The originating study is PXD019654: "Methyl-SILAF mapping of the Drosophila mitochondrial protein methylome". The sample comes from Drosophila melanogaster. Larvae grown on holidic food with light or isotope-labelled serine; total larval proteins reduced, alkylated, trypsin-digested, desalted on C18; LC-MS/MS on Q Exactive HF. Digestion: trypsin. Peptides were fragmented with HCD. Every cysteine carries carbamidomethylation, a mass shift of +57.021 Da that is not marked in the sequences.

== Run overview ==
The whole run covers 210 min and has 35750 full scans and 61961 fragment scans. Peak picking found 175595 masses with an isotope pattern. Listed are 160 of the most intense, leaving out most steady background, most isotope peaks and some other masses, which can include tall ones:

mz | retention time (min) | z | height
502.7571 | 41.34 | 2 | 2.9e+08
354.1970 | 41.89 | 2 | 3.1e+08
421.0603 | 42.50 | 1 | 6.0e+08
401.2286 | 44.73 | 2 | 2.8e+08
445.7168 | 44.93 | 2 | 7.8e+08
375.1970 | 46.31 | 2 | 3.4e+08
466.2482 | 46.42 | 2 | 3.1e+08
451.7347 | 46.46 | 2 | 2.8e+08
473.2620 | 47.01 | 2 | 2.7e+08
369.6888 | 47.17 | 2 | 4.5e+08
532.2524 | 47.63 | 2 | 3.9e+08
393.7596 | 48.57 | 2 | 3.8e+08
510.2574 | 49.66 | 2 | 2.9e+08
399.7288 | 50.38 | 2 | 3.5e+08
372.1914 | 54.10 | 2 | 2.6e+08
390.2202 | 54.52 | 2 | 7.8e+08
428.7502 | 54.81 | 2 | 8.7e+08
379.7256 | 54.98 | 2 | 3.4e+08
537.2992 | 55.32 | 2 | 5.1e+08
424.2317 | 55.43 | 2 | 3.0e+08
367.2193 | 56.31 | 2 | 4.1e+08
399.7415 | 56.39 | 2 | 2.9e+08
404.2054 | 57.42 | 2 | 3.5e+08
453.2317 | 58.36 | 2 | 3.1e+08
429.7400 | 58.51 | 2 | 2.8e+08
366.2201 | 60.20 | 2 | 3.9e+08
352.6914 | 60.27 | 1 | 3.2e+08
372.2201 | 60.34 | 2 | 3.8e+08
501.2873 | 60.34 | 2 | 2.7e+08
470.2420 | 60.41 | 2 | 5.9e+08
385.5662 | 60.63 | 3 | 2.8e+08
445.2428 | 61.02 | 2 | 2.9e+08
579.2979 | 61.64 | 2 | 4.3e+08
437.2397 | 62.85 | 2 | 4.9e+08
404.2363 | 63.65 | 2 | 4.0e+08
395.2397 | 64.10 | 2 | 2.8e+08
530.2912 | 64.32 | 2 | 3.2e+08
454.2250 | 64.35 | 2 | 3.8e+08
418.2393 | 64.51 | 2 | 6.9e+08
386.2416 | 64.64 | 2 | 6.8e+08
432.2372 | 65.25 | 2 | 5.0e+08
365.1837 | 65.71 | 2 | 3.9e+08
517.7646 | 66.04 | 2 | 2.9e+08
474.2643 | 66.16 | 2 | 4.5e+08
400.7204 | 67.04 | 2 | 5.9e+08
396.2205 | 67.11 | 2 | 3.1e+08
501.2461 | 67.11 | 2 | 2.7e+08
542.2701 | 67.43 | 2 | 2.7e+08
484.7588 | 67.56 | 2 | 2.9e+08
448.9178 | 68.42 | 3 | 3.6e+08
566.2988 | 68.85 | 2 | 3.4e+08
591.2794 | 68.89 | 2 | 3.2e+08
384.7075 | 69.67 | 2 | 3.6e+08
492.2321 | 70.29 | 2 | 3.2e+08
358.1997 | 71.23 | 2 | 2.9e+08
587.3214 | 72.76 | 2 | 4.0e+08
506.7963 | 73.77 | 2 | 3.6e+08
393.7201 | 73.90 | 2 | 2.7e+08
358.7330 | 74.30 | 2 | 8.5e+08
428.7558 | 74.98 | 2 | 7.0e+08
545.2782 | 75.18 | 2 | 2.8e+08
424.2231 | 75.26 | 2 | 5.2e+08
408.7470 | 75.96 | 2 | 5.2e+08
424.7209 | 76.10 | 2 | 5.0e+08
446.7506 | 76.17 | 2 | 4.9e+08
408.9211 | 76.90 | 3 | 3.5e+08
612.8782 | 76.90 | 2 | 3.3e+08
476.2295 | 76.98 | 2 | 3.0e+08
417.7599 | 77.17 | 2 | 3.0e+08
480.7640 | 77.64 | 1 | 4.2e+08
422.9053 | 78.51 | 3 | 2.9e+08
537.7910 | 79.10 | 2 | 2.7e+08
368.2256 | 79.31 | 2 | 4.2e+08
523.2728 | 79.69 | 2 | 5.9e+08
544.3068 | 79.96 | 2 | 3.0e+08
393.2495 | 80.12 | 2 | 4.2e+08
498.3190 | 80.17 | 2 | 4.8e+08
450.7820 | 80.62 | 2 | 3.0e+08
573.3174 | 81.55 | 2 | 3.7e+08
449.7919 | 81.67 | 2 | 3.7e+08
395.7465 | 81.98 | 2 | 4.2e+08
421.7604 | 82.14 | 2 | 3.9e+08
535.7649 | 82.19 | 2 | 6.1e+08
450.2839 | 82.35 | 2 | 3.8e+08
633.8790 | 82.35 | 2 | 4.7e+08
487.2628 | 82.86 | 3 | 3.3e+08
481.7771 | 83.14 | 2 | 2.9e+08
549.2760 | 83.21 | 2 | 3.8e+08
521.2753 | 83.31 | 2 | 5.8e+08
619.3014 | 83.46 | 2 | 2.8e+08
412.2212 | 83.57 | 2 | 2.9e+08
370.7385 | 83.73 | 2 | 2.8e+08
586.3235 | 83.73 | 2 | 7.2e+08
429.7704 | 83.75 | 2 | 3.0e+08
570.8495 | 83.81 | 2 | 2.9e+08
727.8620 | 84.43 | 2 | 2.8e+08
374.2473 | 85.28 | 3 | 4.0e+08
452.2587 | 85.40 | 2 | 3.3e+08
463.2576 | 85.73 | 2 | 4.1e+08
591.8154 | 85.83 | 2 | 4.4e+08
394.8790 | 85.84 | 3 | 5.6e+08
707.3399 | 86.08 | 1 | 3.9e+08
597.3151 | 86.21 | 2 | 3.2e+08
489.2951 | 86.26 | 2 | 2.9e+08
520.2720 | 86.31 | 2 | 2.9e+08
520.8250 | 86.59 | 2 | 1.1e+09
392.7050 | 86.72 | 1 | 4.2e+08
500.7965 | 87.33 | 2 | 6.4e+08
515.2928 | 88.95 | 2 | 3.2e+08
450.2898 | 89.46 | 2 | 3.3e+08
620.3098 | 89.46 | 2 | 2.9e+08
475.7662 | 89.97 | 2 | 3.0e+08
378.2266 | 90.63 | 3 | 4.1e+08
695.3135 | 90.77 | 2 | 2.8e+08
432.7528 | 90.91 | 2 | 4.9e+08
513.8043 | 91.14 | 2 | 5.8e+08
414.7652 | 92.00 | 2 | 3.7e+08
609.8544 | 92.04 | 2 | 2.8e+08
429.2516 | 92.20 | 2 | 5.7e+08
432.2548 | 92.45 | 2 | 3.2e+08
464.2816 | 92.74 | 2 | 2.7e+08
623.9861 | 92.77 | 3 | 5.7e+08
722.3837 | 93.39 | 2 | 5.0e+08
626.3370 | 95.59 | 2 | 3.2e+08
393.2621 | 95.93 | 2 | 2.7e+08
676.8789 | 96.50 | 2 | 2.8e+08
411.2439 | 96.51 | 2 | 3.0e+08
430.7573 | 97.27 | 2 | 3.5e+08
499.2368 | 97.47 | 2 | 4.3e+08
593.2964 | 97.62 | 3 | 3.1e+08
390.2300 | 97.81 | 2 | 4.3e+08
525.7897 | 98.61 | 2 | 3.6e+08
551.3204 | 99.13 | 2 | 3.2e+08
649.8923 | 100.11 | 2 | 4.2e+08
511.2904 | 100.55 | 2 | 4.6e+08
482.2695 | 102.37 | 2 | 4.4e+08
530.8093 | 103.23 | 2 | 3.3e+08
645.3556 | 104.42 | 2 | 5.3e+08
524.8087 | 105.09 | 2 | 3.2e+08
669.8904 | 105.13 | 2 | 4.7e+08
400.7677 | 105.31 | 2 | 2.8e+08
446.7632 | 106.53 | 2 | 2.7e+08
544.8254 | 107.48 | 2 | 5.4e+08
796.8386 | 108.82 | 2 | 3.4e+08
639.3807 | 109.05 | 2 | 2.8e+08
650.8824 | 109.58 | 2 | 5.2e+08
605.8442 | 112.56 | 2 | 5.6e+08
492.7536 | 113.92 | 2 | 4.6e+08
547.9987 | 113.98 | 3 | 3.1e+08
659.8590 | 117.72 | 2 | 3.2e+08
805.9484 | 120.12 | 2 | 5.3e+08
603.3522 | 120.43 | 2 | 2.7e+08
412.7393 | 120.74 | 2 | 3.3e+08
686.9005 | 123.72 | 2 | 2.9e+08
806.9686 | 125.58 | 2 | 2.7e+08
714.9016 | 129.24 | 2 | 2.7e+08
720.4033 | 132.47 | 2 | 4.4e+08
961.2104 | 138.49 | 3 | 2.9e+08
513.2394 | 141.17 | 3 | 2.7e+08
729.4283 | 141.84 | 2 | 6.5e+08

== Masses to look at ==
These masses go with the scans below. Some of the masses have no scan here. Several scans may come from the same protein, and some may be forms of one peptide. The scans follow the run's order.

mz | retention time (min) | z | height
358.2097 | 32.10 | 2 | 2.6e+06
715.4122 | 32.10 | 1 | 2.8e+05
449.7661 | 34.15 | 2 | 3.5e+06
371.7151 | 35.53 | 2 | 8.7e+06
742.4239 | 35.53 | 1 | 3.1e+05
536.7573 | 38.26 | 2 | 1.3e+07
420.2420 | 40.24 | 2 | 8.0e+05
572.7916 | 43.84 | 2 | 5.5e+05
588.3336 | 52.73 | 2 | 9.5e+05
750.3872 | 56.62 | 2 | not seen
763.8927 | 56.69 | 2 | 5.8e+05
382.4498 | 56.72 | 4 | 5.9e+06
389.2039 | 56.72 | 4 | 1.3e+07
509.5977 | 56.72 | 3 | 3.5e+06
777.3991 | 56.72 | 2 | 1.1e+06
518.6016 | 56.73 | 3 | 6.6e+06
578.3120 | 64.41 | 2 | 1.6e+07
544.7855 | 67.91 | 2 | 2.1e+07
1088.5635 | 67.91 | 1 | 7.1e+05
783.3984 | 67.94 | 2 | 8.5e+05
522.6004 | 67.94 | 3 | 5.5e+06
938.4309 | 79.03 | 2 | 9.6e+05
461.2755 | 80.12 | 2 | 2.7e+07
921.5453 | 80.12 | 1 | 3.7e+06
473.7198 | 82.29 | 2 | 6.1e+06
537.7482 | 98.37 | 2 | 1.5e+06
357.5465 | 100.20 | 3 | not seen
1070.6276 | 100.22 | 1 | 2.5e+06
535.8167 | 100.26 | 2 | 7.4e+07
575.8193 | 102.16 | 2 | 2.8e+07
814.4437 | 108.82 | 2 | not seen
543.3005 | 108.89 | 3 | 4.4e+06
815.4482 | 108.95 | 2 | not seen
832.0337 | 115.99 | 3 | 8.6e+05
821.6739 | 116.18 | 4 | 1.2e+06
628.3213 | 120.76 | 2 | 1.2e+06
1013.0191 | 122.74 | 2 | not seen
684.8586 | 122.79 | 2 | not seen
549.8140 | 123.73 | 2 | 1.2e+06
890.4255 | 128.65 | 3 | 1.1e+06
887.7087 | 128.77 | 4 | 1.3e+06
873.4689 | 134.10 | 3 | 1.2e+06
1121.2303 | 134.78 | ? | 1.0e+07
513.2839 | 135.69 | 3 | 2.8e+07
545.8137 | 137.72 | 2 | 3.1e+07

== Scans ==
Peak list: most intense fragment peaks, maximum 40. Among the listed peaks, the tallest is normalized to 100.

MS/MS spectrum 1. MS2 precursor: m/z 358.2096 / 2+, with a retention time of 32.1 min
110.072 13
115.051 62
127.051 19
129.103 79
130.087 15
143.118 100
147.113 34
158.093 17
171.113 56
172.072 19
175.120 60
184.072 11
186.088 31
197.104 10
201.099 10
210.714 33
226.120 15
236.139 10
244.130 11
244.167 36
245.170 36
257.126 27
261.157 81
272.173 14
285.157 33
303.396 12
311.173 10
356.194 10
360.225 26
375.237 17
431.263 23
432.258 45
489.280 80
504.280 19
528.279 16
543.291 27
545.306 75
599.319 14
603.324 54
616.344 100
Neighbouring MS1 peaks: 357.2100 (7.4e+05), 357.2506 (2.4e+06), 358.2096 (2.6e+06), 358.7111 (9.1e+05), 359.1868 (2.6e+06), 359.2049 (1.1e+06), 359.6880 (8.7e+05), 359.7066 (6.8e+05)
Peak identities: 129.10: y1-H2O | 130.09: y1-NH3 | 143.12: a2 | 147.11: y1 | 158.09: internal AN-CO | 171.11: b2 | 186.09: internal AN | 244.13: y2-NH3 | 257.13: internal ANA | 261.16: y2 | 285.16: b3 | 356.19: b4 | 360.23: y3 | 431.26: y4 | 528.28: y5-NH3 | 545.31: y5 | 599.32: y6-NH3 | 616.34: y6
Hits: {"VANAVNK": 0.99}
Further peaks fit a co-eluting peptide: GGGGGGSIR [z=2] - 115.05: b2 | 172.07: b3 | 175.12: y1 | 375.24: y3 | 432.26: y4 | 489.28: y5 | 603.32: y7

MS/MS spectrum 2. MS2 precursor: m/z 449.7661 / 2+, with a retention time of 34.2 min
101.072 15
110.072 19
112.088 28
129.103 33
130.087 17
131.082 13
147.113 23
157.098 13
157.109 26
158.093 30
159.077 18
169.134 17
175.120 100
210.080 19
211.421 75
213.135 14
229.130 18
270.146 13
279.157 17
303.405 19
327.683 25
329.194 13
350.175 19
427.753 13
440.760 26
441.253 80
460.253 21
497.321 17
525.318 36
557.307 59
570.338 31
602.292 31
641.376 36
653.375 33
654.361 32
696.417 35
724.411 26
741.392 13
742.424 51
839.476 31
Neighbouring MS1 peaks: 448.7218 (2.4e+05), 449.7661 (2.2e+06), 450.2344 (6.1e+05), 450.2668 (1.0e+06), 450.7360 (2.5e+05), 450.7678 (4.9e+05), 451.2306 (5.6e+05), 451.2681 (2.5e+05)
Peak identities: 101.07: immonium Q | 112.09: immonium R-NH3 | 157.11: y1-H2O | 158.09: y1-NH3 | 175.12: y1 | 229.13: y2-NH3 | 270.15: internal TAP | 329.19: b3 | 440.76: parent-H2O++ | 441.25: parent-NH3++ | 497.32: a5 | 525.32: b5 | 570.34: y5 | 641.38: y6 | 653.38: b6 | 696.42: a7 | 724.41: b7 | 742.42: y7
Hits: {"RTAPVQAR": 0.99}

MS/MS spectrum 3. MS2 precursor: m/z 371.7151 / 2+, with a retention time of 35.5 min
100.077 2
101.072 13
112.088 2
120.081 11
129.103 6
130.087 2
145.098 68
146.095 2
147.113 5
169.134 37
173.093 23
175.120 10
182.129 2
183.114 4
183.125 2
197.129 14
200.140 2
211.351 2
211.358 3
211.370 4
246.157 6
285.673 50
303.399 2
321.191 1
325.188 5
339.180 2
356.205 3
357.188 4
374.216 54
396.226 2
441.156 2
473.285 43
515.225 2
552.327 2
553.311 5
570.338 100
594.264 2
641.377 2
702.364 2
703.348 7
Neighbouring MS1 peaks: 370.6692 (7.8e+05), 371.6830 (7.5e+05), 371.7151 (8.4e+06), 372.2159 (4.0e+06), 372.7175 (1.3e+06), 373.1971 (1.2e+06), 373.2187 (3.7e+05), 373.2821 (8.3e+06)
Compared with scan 2, this peptide measures about 156.10 Da lighter. Recurring here: that scan's y1, y5 and y6. Shifted by that mass: that scan's b3 to 173.09 (b2 here).
Peak identities: 101.07: immonium Q | 112.09: immonium R-NH3 | 145.10: a2 | 169.13: internal PV-CO | 173.09: b2 | 175.12: y1 | 197.13: internal PV | 246.16: y2 | 285.67: y5++ | 321.19: y6++ | 325.19: internal PVQ | 356.21: y3-H2O | 357.19: y3-NH3 | 374.22: y3 | 396.23: internal APVQ | 473.29: y4 | 553.31: y5-NH3 | 570.34: y5 | 641.38: y6
Hits: {"TAPVQAR": 0.99}

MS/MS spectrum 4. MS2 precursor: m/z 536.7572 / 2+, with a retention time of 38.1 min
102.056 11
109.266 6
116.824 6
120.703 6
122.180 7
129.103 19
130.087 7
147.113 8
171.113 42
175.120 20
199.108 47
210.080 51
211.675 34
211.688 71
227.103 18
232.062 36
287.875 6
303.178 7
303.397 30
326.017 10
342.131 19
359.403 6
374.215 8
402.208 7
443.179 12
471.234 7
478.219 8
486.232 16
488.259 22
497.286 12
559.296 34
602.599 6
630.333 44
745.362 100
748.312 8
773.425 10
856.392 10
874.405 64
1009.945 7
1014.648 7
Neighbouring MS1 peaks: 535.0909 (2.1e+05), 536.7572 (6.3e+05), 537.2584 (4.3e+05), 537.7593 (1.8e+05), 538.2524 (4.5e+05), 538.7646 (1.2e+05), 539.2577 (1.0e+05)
Peak identities: 102.06: immonium E | 171.11: a2 | 175.12: y1 | 199.11: b2 | 227.10: internal PE | 303.18: y2 | 342.13: internal PED | 374.22: y3 | 443.18: b4 | 471.23: y4-NH3 | 486.23: y9++ | 488.26: y4 | 559.30: y5 | 630.33: y6 | 745.36: y7 | 856.39: y8-H2O | 874.41: y8
Hits: {"TPEDAANAQR": 0.99}

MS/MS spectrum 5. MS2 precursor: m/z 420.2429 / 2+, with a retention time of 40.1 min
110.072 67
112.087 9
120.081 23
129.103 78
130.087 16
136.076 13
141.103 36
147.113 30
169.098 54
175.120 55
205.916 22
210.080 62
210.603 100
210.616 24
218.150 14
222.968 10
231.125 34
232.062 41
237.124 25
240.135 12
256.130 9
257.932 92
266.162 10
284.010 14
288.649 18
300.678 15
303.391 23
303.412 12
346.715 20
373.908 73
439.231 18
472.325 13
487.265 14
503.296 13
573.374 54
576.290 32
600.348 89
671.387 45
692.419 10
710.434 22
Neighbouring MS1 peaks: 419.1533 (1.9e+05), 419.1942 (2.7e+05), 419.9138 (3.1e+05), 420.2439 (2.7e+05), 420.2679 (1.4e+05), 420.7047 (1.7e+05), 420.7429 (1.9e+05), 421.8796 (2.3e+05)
Peak identities: 112.09: immonium R-NH3 | 141.10: a2 | 169.10: b2 | 175.12: y1 | 240.14: b3 | 300.68: y5++ | 503.30: y4 | 600.35: y5 | 671.39: y6
Hits: {"APAPVQTR": 0.95}

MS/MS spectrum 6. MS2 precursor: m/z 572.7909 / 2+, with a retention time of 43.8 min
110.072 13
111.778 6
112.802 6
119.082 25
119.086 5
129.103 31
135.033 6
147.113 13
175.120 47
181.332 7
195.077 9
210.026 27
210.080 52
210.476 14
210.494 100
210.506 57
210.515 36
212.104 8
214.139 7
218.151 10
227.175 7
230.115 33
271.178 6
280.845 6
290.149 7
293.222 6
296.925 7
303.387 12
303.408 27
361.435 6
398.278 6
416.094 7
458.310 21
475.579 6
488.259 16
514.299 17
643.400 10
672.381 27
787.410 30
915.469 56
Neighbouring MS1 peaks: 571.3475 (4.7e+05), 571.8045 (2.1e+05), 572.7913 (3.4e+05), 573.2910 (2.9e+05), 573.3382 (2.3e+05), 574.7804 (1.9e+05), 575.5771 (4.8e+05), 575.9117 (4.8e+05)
Peak identities: 175.12: y1 | 212.10: b2-H2O | 230.12: b2 | 488.26: y4 | 672.38: y6 | 787.41: y7 | 915.47: y8
Hits: {"TQQDAINAQR": 0.90}

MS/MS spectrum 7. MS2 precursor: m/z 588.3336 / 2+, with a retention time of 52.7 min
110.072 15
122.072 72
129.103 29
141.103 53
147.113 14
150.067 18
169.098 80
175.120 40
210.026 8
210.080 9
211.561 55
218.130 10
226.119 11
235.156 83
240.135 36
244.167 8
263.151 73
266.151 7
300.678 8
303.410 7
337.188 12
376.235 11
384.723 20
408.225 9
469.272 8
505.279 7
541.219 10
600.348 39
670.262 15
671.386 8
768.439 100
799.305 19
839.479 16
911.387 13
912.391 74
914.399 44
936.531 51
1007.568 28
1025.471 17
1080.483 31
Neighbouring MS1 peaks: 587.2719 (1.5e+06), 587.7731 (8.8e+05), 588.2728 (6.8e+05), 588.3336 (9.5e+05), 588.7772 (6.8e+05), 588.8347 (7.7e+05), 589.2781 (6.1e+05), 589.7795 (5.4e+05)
Against scan 5, the neutral mass is about 336.18 Da heavier. Recurring here: that scan's b2, b3, y1, y5 and y6. Shifted by that mass: scan 5's y4 to 839.48 (y8 here).
Peak identities: 141.10: a2 | 169.10: b2 | 175.12: y1 | 240.14: b3 | 266.15: internal PAP | 337.19: b4 | 384.72: y7++ | 408.23: b5 | 505.28: b6 | 600.35: y5 | 671.39: y6 | 768.44: y7 | 839.48: y8 | 936.53: y9 | 1007.57: y10
Hits: {"APAPAPAPVQTR": 0.99}

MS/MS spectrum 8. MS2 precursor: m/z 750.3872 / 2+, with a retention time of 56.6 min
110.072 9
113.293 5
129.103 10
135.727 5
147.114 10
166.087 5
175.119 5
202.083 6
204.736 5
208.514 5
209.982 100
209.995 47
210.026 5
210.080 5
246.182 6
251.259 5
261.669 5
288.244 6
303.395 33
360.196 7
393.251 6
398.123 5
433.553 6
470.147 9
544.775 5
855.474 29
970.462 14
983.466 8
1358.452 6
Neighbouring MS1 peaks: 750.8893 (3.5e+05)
Peak identities: 110.07: immonium H | 129.10: y1-H2O | 147.11: y1 | 202.08: b2 | 246.18: y2 | 393.25: y3 | 855.47: y7 | 970.46: b9
Hits: {"SNSNNKPEVHFVK": 0.99}

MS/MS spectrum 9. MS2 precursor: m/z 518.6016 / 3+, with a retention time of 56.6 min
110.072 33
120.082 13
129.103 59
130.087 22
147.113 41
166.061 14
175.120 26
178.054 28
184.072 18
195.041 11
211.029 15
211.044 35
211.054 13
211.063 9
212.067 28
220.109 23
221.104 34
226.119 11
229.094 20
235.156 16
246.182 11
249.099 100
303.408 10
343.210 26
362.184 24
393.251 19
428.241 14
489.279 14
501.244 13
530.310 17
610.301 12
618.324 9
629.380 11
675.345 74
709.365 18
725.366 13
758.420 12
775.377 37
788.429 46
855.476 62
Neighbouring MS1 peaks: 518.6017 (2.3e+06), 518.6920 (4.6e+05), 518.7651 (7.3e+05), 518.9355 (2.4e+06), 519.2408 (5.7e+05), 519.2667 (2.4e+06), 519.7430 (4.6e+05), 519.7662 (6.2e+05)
Peak identities: 110.07: immonium H | 120.08: immonium F | 129.10: y1-H2O | 130.09: y1-NH3 | 147.11: y1 | 212.07: b2-NH3 | 229.09: b2 | 246.18: y2 | 393.25: y3 | 428.24: y7++ | 530.31: y4 | 610.30: internal PEVHF | 629.38: y5 | 709.37: internal PEVHFV | 758.42: y6 | 855.48: y7
Hits: {"NNNNNKPEVHFVK": 0.99}

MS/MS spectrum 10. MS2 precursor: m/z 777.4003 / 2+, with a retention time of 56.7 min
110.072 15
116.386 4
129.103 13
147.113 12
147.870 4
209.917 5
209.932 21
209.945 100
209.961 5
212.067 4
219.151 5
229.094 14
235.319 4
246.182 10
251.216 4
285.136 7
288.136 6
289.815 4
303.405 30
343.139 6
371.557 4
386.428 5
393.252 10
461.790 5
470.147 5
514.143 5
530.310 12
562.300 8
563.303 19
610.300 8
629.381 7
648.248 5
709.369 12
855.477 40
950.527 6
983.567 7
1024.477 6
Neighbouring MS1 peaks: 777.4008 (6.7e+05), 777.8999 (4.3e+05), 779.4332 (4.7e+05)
Same neutral mass as scan 9, at another charge and at about the same time. Recurring here: scan 9's b2, y1, y2, y3, y4, y5 and y7.
Peak identities: 110.07: immonium H | 129.10: y1-H2O | 147.11: y1 | 212.07: b2-NH3 | 229.09: b2 | 246.18: y2 | 343.14: b3 | 393.25: y3 | 530.31: y4 | 610.30: internal PEVHF | 629.38: y5 | 709.37: internal PEVHFV | 855.48: y7 | 983.57: y8 | 1024.48: b9
Hits: {"NNNNNKPEVHFVK": 0.99}

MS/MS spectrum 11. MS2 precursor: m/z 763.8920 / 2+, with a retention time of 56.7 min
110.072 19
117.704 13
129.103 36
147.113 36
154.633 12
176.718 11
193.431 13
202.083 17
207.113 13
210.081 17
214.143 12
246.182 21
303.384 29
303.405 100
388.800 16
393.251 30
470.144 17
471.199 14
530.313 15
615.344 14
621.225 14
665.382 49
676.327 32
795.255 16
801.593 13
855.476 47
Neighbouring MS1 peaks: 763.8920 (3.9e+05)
Peak identities: 110.07: immonium H | 129.10: y1-H2O | 147.11: y1 | 202.08: b2 | 246.18: y2 | 393.25: y3 | 530.31: y4 | 855.48: y7
Hits: {"SNNNNKPEVHFVK": 0.99}

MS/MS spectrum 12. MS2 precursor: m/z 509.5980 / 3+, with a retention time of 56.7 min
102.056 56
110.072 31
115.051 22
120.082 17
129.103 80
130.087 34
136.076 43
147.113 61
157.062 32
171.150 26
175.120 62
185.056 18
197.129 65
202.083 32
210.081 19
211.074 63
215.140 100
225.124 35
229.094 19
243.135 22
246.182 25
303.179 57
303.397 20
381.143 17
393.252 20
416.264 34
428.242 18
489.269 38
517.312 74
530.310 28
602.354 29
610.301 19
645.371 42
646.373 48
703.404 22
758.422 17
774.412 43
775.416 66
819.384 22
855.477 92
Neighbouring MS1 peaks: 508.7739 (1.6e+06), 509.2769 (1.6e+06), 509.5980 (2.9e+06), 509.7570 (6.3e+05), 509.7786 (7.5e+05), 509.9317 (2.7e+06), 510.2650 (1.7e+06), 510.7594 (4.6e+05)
The same neutral mass as scan 11, at another charge and at about the same time. The peaks in common include scan 11's b2, y1, y2, y3, y4 and y7.
Peak identities: 102.06: immonium E | 110.07: immonium H | 120.08: immonium F | 129.10: y1-H2O | 130.09: y1-NH3 | 147.11: y1 | 185.06: b2-NH3 | 197.13: y3++ | 202.08: b2 | 246.18: y2 | 393.25: y3 | 428.24: y7++ | 530.31: y4 | 610.30: internal PEVHF | 758.42: y6 | 855.48: y7
Hits: {"SNNNNKPEVHFVK": 0.99}

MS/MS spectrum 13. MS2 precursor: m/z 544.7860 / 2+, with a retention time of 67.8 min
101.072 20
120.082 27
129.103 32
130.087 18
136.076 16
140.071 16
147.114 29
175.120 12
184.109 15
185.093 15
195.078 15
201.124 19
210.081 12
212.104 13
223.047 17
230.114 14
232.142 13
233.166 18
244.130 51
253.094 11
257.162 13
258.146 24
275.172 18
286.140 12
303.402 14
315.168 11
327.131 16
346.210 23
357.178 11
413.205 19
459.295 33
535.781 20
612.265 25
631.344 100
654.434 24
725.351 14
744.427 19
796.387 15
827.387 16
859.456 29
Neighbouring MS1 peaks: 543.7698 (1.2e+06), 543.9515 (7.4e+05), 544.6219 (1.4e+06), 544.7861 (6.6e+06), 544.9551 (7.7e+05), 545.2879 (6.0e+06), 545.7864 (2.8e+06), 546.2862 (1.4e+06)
Peak identities: 101.07: a1 | 129.10: y1-H2O | 130.09: y1-NH3 | 147.11: y1 | 212.10: b2-H2O | 230.11: b2 | 257.16: y2-H2O | 258.15: y2-NH3 | 275.17: y2 | 286.14: internal DIG | 327.13: b3-H2O | 346.21: y3 | 357.18: internal GDLA | 459.30: y4 | 535.78: parent-H2O++ | 612.27: b6-H2O | 631.34: y6 | 725.35: b7-H2O | 744.43: y7 | 796.39: b8-H2O | 859.46: y8
Hits: {"QTDIGDLAQK": 0.99}

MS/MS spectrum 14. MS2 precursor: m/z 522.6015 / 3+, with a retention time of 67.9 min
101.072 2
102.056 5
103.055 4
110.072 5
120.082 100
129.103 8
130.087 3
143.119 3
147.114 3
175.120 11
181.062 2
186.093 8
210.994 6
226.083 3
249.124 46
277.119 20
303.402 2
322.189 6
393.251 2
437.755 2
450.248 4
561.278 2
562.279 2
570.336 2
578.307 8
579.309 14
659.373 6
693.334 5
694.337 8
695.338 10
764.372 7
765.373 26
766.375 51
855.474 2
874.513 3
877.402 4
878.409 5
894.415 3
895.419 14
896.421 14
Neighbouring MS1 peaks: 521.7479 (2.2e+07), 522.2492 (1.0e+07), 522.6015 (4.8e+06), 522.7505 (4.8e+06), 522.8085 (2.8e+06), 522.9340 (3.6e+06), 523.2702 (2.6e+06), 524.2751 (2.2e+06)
Peak identities: 101.07: immonium Q | 102.06: immonium E | 110.07: immonium H | 120.08: immonium F | 129.10: y1-H2O | 130.09: y1-NH3 | 147.11: y1 | 226.08: b2 | 393.25: y3 | 855.47: y7
Hits: {"(-17.03)-QNSNQRPEVHFVK": 0.90}

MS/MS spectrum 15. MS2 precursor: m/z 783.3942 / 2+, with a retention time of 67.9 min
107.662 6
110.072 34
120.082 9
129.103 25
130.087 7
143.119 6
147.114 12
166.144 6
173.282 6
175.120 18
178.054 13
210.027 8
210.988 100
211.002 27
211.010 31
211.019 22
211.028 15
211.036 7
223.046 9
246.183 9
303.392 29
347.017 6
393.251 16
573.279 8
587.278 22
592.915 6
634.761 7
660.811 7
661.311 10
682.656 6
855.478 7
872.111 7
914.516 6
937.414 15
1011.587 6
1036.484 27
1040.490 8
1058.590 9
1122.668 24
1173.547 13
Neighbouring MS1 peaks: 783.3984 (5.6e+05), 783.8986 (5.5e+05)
Same neutral mass as scan 14, at another charge and at about the same time. Shared peaks include that scan's y1, y3 and y7.
Peak identities: 110.07: immonium H | 120.08: immonium F | 129.10: y1-H2O | 130.09: y1-NH3 | 147.11: y1 | 246.18: y2 | 393.25: y3 | 587.28: b10++ | 660.81: b11++ | 661.31: b11++ isotope | 855.48: y7 | 937.41: b8 | 1011.59: y8 | 1036.48: b9 | 1173.55: b10
Hits: {"(-17.03)-QNSNQRPEVHFVK": 0.90}

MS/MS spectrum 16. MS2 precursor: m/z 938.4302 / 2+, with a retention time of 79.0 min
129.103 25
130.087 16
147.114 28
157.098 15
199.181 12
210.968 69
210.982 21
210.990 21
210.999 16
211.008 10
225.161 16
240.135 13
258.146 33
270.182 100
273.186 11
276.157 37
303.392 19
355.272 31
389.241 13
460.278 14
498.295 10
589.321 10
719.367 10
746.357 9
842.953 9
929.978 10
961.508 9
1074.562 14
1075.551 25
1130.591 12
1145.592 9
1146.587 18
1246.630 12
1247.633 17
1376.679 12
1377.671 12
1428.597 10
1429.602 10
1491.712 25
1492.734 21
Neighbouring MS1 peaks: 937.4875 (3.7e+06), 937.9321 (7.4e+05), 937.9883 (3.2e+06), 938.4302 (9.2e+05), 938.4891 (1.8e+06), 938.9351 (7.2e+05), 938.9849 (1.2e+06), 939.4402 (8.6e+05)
Peak identities: nothing assigned
Hits: no peptide assigned

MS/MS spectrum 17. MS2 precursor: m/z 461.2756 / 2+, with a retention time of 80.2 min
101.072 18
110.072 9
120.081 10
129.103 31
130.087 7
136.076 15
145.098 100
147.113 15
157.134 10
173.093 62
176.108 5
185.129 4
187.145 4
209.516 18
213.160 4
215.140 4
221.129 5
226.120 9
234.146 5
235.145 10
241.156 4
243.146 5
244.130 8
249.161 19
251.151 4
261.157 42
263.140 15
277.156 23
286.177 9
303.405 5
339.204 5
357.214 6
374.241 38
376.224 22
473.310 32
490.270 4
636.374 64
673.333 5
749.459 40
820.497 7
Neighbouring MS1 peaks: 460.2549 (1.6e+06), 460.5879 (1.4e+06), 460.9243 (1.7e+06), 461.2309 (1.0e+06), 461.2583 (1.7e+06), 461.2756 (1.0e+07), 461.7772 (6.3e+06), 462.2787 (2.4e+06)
Peak identities: 129.10: y1-H2O | 130.09: y1-NH3 | 136.08: immonium Y | 145.10: a2 | 147.11: y1 | 157.13: internal AI-CO | 173.09: b2 | 185.13: internal AI | 213.16: internal VL | 235.15: internal YV-CO | 243.15: y2-H2O | 244.13: y2-NH3 | 249.16: internal IY-CO | 261.16: y2 | 263.14: internal YV | 277.16: internal IY | 286.18: b3 | 357.21: y3-NH3 | 374.24: y3 | 376.22: internal IYV | 473.31: y4 | 490.27: internal YVLN | 636.37: y5 | 749.46: y6 | 820.50: y7
Hits: {"TAIYVLNK": 0.99}

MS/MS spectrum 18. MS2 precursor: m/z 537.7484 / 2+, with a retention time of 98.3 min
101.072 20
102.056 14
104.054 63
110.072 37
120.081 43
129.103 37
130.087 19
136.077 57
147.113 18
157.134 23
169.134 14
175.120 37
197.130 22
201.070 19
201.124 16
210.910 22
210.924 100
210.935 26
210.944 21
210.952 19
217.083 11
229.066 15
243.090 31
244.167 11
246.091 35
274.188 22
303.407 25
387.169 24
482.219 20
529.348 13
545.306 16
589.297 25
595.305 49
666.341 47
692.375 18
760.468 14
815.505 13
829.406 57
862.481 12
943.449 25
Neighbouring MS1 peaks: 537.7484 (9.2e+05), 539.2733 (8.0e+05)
Peak identities: 104.05: immonium M | 120.08: immonium F | 136.08: immonium Y | 175.12: y1 | 229.07: b2-NH3 | 246.09: b2 | 482.22: y3 | 595.31: y4 | 666.34: y5 | 829.41: y6 | 943.45: y7
Hits: {"MNYAICFR": 0.99}

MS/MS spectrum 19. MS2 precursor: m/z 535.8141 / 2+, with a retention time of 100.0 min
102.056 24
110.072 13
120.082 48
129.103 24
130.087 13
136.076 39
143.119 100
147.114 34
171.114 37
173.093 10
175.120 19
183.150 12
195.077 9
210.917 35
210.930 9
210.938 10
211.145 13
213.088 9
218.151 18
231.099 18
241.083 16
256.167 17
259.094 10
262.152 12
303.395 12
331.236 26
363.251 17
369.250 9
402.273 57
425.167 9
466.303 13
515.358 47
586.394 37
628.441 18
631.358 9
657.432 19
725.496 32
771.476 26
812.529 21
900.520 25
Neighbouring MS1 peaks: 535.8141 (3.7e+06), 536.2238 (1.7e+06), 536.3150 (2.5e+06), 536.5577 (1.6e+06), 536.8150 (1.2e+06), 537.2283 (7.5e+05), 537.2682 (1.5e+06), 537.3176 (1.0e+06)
Peak identities: 102.06: immonium E | 129.10: y1-H2O | 130.09: y1-NH3 | 143.12: a2 | 147.11: y1 | 171.11: b2 | 218.15: y2 | 256.17: internal AAL | 331.24: y3 | 369.25: internal ALAL | 402.27: y4 | 515.36: y5 | 586.39: y6 | 657.43: y7 | 771.48: y8 | 900.52: y9
Hits: {"GLENAALALAK": 0.99}

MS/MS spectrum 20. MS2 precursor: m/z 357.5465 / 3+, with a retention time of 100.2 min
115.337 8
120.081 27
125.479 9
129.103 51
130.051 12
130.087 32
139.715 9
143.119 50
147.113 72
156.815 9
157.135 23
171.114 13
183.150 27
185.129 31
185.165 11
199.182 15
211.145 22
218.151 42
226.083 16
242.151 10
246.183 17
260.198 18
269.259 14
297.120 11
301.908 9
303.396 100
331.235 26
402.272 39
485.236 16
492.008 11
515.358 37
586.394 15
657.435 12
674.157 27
Same neutral mass as scan 19, at another charge and at about the same time. The peaks in common include that scan's b2, y1, y2, y3, y4, y5, y6 and y7.
Peak identities: 129.10: y1-H2O | 130.09: y1-NH3 | 143.12: a2 | 147.11: y1 | 157.14: internal AL-CO | 171.11: b2 | 185.13: internal AL | 218.15: y2 | 331.24: y3 | 402.27: y4 | 485.24: b5 | 515.36: y5 | 586.39: y6 | 657.44: y7
Hits: {"GLENAALALAK": 0.99}

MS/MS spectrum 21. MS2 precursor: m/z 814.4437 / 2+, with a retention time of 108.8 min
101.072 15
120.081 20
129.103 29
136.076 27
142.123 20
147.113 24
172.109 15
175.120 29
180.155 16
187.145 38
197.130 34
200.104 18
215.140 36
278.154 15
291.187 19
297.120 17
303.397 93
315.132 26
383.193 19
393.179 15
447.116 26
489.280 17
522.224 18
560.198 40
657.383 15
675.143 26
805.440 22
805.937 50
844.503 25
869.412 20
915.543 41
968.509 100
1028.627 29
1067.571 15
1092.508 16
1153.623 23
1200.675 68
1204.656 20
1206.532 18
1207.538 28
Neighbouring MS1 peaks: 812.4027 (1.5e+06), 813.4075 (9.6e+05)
Peak identities: 101.07: a1 | 172.11: a2 | 175.12: y1 | 200.10: b2 | 297.12: b3-H2O | 315.13: b3 | 489.28: y4 | 657.38: y12++ | 805.44: parent-H2O++ | 805.94: parent-NH3++ | 844.50: y7 | 915.54: y8 | 1028.63: y9 | 1200.68: y11
Hits: {"QADIGDLANKLNSIR": 0.99}

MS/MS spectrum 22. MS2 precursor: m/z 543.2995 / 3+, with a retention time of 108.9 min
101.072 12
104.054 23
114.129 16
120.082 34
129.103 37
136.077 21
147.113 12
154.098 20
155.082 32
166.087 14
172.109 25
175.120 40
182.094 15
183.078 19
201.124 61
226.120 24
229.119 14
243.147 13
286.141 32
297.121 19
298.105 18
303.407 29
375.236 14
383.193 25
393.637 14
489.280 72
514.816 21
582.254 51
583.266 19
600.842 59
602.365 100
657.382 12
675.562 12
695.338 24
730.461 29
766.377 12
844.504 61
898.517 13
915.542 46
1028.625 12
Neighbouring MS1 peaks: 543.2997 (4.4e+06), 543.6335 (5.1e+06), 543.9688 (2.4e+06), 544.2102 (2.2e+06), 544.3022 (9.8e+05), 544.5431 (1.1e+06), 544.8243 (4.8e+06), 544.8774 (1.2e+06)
The same neutral mass as scan 21, at another charge and at about the same time. The peaks in common include scan 21's y1, y4, y7, y8, y9 and y12++.
Peak identities: 101.07: a1 | 172.11: a2 | 175.12: y1 | 182.09: b2-H2O | 183.08: b2-NH3 | 201.12: internal SI | 229.12: internal DI | 243.15: internal NK | 286.14: internal DIG | 297.12: b3-H2O | 298.11: b3-NH3 | 375.24: y3 | 489.28: y4 | 514.82: y9++ | 582.25: b6-H2O | 600.84: y11++ | 602.37: y5 | 657.38: y12++ | 695.34: b7-H2O | 730.46: y6 | 766.38: b8-H2O | 844.50: y7 | 898.52: y8-NH3 | 915.54: y8 | 1028.63: y9
Hits: {"QADIGDLANKLNSIR": 0.99}

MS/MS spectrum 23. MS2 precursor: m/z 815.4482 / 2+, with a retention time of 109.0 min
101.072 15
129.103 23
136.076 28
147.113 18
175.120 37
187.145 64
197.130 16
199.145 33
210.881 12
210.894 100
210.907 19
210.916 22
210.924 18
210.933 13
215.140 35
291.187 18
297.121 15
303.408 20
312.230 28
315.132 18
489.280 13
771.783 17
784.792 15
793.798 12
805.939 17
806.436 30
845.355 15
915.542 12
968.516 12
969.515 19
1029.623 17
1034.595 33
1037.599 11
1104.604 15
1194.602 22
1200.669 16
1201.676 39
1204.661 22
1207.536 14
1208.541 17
Peak identities: 101.07: a1 | 175.12: y1 | 297.12: b3-H2O | 315.13: b3 | 489.28: y4 | 805.94: parent-NH3++ | 806.44: parent-NH3++ isotope | 915.54: y8 | 1200.67: y11 | 1201.68: y11 isotope
Hits: {"QADIGDLANKLNSIR isolated at M+2": 0.75}

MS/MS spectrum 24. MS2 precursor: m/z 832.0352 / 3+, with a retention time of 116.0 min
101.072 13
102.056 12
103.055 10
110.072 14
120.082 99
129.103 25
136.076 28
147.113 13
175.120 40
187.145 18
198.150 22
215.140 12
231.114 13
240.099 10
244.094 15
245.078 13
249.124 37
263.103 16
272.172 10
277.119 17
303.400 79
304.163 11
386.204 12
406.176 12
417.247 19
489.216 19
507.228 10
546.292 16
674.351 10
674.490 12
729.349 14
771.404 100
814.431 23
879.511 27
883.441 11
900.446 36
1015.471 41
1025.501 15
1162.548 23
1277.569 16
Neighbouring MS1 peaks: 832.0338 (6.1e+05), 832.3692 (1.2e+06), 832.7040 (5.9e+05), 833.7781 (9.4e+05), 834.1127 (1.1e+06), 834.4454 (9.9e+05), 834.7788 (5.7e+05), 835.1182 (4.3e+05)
Peak identities: 101.07: immonium Q | 102.06: a1 | 120.08: immonium F | 136.08: immonium Y | 175.12: y1 | 244.09: internal NE | 245.08: internal DE | 249.12: a2 | 263.10: internal DF | 277.12: b2 | 304.16: y2 | 386.20: y6++ | 406.18: b3-H2O | 417.25: y3 | 507.23: b4-H2O | 546.29: y4 | 674.35: y5 | 771.40: y6 | 900.45: y7 | 1015.47: y8 | 1162.55: y9 | 1277.57: y10
Hits: {"EFFTYSANEQDFDEPQELER": 0.99}

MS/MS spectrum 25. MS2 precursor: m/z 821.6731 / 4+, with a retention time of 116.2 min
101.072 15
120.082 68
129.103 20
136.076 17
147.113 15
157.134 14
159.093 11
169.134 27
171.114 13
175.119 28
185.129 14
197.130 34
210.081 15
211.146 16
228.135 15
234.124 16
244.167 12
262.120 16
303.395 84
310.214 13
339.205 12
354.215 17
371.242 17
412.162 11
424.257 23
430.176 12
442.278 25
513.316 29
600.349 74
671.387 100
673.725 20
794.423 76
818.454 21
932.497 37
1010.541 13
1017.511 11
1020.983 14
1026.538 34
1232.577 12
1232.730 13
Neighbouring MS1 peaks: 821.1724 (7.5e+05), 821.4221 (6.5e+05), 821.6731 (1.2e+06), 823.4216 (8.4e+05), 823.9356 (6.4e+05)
Peak identities: 101.07: immonium Q | 120.08: immonium F | 136.08: immonium Y | 157.13: a2 | 169.13: internal PV-CO | 171.11: internal LG | 175.12: y1 | 185.13: b2 | 197.13: internal PV | 228.14: internal LN | 234.12: internal NF-CO | 262.12: internal NF | 310.21: internal PVL | 339.21: internal AAPV | 354.22: y3-NH3 | 371.24: y3 | 424.26: internal PVLN | 442.28: y4 | 513.32: y5 | 600.35: y6 | 671.39: y7 | 818.45: y8 | 932.50: y9 | 1017.51: b9
Hits: {"AIQGQYDQLGGSSQAHNGGVAPVLNFASAAPVR isolated at M+3": 0.55, "AIQGQYDQLGGSSQAHN(+0.98)GGVAPVLNFASAAPVR isolated at M+2": 0.35}
The 1 Da shift has two readings: isotope or deamidation.

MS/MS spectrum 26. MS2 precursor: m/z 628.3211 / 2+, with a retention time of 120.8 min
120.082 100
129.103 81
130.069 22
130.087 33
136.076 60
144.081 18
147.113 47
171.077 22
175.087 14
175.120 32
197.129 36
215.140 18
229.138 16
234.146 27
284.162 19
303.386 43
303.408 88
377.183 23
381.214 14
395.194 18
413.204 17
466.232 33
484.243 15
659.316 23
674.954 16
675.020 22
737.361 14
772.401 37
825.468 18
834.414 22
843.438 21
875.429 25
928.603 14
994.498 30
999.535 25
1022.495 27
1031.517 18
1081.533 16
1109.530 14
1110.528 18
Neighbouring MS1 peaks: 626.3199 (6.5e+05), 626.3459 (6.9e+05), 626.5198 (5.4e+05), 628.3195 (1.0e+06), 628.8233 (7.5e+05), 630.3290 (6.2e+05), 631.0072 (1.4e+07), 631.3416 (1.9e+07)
Peak identities: 120.08: immonium F | 129.10: y1-H2O | 130.09: y1-NH3 | 136.08: immonium Y | 147.11: y1 | 234.15: y2 | 381.21: y3 | 466.23: b5-H2O | 484.24: b5 | 659.32: y5 | 772.40: y6 | 875.43: b8 | 994.50: a9 | 1022.50: b9 | 1081.53: a10 | 1109.53: b10 | 1110.53: b10 isotope
Hits: {"SIPADIDYFSK": 0.85, "SIPDAIDYFSK": 0.05}
These differ by one swap of neighbours.

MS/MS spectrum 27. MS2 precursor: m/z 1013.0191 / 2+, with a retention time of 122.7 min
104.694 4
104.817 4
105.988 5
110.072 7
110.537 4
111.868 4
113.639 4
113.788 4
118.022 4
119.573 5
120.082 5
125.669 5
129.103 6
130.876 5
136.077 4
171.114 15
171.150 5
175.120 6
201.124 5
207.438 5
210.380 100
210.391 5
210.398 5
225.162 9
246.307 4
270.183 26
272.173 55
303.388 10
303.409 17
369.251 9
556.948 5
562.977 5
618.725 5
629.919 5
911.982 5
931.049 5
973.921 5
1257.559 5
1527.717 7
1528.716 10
Peak identities: 120.08: immonium F | 136.08: immonium Y | 171.11: b2 | 175.12: y1 | 270.18: b3 | 272.17: y2 | 369.25: b4 | 1527.72: y13 | 1528.72: y13 isotope
Hits: {"AVVVQPGYGVEYDFIDPR isolated at M+1": 0.75}

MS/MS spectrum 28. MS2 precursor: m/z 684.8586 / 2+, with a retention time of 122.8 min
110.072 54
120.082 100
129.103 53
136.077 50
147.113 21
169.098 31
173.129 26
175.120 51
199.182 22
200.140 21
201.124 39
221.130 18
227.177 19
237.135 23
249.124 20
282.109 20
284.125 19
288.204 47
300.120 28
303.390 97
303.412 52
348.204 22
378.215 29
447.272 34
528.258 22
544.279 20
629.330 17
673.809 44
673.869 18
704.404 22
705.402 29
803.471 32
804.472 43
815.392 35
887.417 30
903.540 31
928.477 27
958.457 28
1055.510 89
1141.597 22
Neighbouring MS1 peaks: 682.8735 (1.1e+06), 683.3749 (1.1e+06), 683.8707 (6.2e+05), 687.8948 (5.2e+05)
Peak identities: 120.08: immonium F | 129.10: y1-H2O | 136.08: immonium Y | 147.11: y1 | 173.13: a2 | 201.12: b2 | 284.13: internal PAD | 528.26: y9++ | 544.28: y4 | 887.42: y7 | 958.46: y8 | 1055.51: y9
Hits: {"LSIPADIDYFSK": 0.99}

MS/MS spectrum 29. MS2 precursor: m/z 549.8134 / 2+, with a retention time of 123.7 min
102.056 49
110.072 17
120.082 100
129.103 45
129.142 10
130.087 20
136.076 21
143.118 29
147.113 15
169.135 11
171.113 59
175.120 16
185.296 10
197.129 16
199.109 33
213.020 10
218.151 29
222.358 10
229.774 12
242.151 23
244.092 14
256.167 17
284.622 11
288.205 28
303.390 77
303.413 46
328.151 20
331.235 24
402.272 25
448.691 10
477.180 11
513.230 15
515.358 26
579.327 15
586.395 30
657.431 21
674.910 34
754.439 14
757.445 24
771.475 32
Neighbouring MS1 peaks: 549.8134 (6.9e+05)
Against scan 20, the neutral mass is about 27.99 Da heavier. Shared peaks include that scan's y1, y2, y3, y4, y5, y6 and y7. Shifted by that mass: that scan's b2 to 199.11, b5 to 513.23.
Peak identities: 102.06: immonium E | 129.10: y1-H2O | 130.09: y1-NH3 | 147.11: y1 | 171.11: a2 | 199.11: b2 | 218.15: y2 | 256.17: internal AAL | 328.15: b3 | 331.24: y3 | 402.27: y4 | 513.23: b5 | 515.36: y5 | 586.40: y6 | 657.43: y7 | 771.48: y8
Hits: {"(+27.99)-GLENAALALAK": 0.90}

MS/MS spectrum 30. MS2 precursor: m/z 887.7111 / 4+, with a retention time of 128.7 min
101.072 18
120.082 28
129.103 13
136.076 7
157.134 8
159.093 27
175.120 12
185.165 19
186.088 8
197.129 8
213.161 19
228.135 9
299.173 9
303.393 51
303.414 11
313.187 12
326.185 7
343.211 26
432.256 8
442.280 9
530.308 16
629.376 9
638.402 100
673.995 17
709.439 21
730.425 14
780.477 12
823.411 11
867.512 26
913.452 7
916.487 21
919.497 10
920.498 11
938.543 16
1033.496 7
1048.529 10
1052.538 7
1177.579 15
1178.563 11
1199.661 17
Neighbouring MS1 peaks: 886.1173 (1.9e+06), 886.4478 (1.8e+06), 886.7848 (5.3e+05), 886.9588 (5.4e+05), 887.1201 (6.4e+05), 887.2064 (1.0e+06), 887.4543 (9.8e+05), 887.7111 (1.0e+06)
Peak identities: 101.07: immonium Q | 120.08: immonium F | 136.08: immonium Y | 157.13: a2 | 175.12: y1 | 186.09: internal AN | 197.13: internal PV | 228.14: internal NL | 299.17: internal NAI | 313.19: b3 | 326.19: y3-NH3 | 343.21: y3 | 442.28: y4 | 638.40: y6 | 709.44: y7 | 780.48: y8 | 867.51: y9 | 938.54: y10 | 1033.50: b9 | 1199.66: y12
Hits: {"AIQSQYDNLGGSSQSINGGVANAINFASAAPVVPAR isolated at M+3": 0.70, "AIQSQYDNLGGSSQSIN(+0.98)GGVANAINFASAAPVVPAR isolated at M+2": 0.15}
The 1 Da shift has two readings: isotope or deamidation.

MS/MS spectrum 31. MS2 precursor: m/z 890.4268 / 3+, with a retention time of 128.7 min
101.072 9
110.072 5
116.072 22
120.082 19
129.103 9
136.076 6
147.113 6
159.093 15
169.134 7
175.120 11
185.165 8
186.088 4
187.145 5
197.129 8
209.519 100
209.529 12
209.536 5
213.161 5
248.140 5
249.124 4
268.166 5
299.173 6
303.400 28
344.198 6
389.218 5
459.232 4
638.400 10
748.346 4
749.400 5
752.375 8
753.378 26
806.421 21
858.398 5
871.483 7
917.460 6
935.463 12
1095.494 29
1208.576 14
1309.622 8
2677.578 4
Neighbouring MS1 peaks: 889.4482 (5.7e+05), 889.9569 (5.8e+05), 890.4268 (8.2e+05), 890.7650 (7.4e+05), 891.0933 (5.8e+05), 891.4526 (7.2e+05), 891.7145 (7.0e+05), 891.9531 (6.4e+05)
Peak identities: 101.07: a1 | 120.08: immonium F | 175.12: y1 | 248.14: a2 | 389.22: b3 | 459.23: y8-H2O++ | 748.35: b6 | 749.40: y6 | 806.42: y7 | 858.40: b7-H2O | 917.46: y8-H2O | 935.46: y8 | 1095.49: y9 | 1208.58: y10 | 1309.62: y11
Hits: {"QFIQCAQGQADLTLCEGFNEALR": 0.90}

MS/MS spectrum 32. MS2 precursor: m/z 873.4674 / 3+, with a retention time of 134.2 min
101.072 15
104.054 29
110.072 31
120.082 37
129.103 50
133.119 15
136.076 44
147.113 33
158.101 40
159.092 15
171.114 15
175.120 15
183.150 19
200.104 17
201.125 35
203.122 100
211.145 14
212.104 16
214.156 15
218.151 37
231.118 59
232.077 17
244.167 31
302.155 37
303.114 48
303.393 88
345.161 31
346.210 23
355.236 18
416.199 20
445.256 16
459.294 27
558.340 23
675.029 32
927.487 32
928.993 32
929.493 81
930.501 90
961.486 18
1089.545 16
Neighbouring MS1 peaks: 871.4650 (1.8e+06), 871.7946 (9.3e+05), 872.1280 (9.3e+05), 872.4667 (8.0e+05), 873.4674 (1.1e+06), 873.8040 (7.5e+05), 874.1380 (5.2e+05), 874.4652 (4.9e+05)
Peak identities: 101.07: a1 | 129.10: y1-H2O | 136.08: immonium Y | 147.11: y1 | 200.10: b2 | 346.21: y3 | 459.29: y4 | 930.50: y9
Hits: {"QAAQQETAIYVLNKQADIGDLAQK isolated at M+2": 0.55}

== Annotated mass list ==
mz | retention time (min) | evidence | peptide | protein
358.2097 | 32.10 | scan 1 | VANAVNK | a variant or close relative of TwdlL
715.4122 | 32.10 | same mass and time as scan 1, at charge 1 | VANAVNK | a variant or close relative of TwdlL
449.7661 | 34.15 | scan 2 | RTAPVQAR | Chchd2
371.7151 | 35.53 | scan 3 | TAPVQAR | Chchd2
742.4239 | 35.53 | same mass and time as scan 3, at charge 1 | TAPVQAR | Chchd2
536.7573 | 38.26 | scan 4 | TPEDAANAQR | TwdlL
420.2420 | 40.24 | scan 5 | APAPVQTR | Chchd2
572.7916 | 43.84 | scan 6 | TQQDAINAQR | a variant or close relative of TwdlL
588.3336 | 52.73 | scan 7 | APAPAPAPVQTR | Chchd2
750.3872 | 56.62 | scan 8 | SNSNNKPEVHFVK | a variant or close relative of TwdlL
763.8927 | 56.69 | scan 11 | SNNNNKPEVHFVK | a variant or close relative of TwdlL
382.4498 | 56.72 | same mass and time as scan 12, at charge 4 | SNNNNKPEVHFVK | a variant or close relative of TwdlL
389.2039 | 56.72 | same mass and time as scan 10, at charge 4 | NNNNNKPEVHFVK | TwdlL
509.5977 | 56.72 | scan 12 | SNNNNKPEVHFVK | a variant or close relative of TwdlL
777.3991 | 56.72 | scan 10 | NNNNNKPEVHFVK | TwdlL
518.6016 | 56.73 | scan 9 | NNNNNKPEVHFVK | TwdlL
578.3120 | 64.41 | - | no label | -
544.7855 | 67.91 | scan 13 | QTDIGDLAQK | a variant or close relative of TwdlL
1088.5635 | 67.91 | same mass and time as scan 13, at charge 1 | QTDIGDLAQK | a variant or close relative of TwdlL
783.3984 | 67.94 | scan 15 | (-17.03)-QNSNQRPEVHFVK | a variant or close relative of TwdlL
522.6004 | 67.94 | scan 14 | (-17.03)-QNSNQRPEVHFVK | a variant or close relative of TwdlL
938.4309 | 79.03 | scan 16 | no label | -
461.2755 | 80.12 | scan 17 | TAIYVLNK | TwdlL
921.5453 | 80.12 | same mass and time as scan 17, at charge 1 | TAIYVLNK | TwdlL
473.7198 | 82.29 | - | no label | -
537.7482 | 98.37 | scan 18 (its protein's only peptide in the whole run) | MNYAICFR | CG4734 protein (E1UIB5) (rests on one peptide)
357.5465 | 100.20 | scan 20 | GLENAALALAK | TwdlL
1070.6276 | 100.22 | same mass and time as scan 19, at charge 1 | GLENAALALAK | TwdlL
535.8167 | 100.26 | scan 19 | GLENAALALAK | TwdlL
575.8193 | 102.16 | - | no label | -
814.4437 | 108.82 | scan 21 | QADIGDLANKLNSIR | a variant or close relative of TwdlL
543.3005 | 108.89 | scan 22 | QADIGDLANKLNSIR | a variant or close relative of TwdlL
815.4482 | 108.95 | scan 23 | QADIGDLANKLNSIR isolated at M+2 (uncertain) | a variant or close relative of TwdlL, if the peptide is right
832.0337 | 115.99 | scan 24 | EFFTYSANEQDFDEPQELER | TwdlL
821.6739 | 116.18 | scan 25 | AIQGQYDQLGGSSQAHNGGVAPVLNFASAAPVR isolated at M+3 (uncertain) | a variant or close relative of TwdlL
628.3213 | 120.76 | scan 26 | SIPADIDYFSK | GH24245p (Q9W245)
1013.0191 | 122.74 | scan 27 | AVVVQPGYGVEYDFIDPR isolated at M+1 (uncertain) | GH24245p (Q9W245), if the peptide is right
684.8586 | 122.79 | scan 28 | LSIPADIDYFSK | GH24245p (Q9W245)
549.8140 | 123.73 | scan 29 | (+27.99)-GLENAALALAK | TwdlL
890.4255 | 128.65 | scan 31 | QFIQCAQGQADLTLCEGFNEALR | Chchd2
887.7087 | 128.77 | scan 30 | AIQSQYDNLGGSSQSINGGVANAINFASAAPVVPAR isolated at M+3 (uncertain) | a variant or close relative of TwdlL
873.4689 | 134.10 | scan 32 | QAAQQETAIYVLNKQADIGDLAQK isolated at M+2 (uncertain) | TwdlL, if the peptide is right
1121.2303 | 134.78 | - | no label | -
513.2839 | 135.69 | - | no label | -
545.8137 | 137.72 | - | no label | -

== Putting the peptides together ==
- Scans 1, 4, 6, 8, 9, 10, 11, 12, 13, 14, 15, 17, 19, 20, 21, 22, 24, 25, 29 and 30: 14 peptides of LD41821p (TwdlL, Q9VBD9) or of its close relatives. Scans 23 and 32 may belong here too.
- Scans 2, 3, 5, 7 and 31: 5 peptides of Coiled-coil-helix-coiled-coil-helix domain containing 2, isoform A (Chchd2, Q9VX77). These scans cover residues 16-35 and 139-161 of its 170 residues.
- Scans 26 and 28: 2 peptides of GH24245p (Dmel\CG4610, Q9W245). These scans cover residues 601-612 of its 661 residues. Scan 27 may belong here too.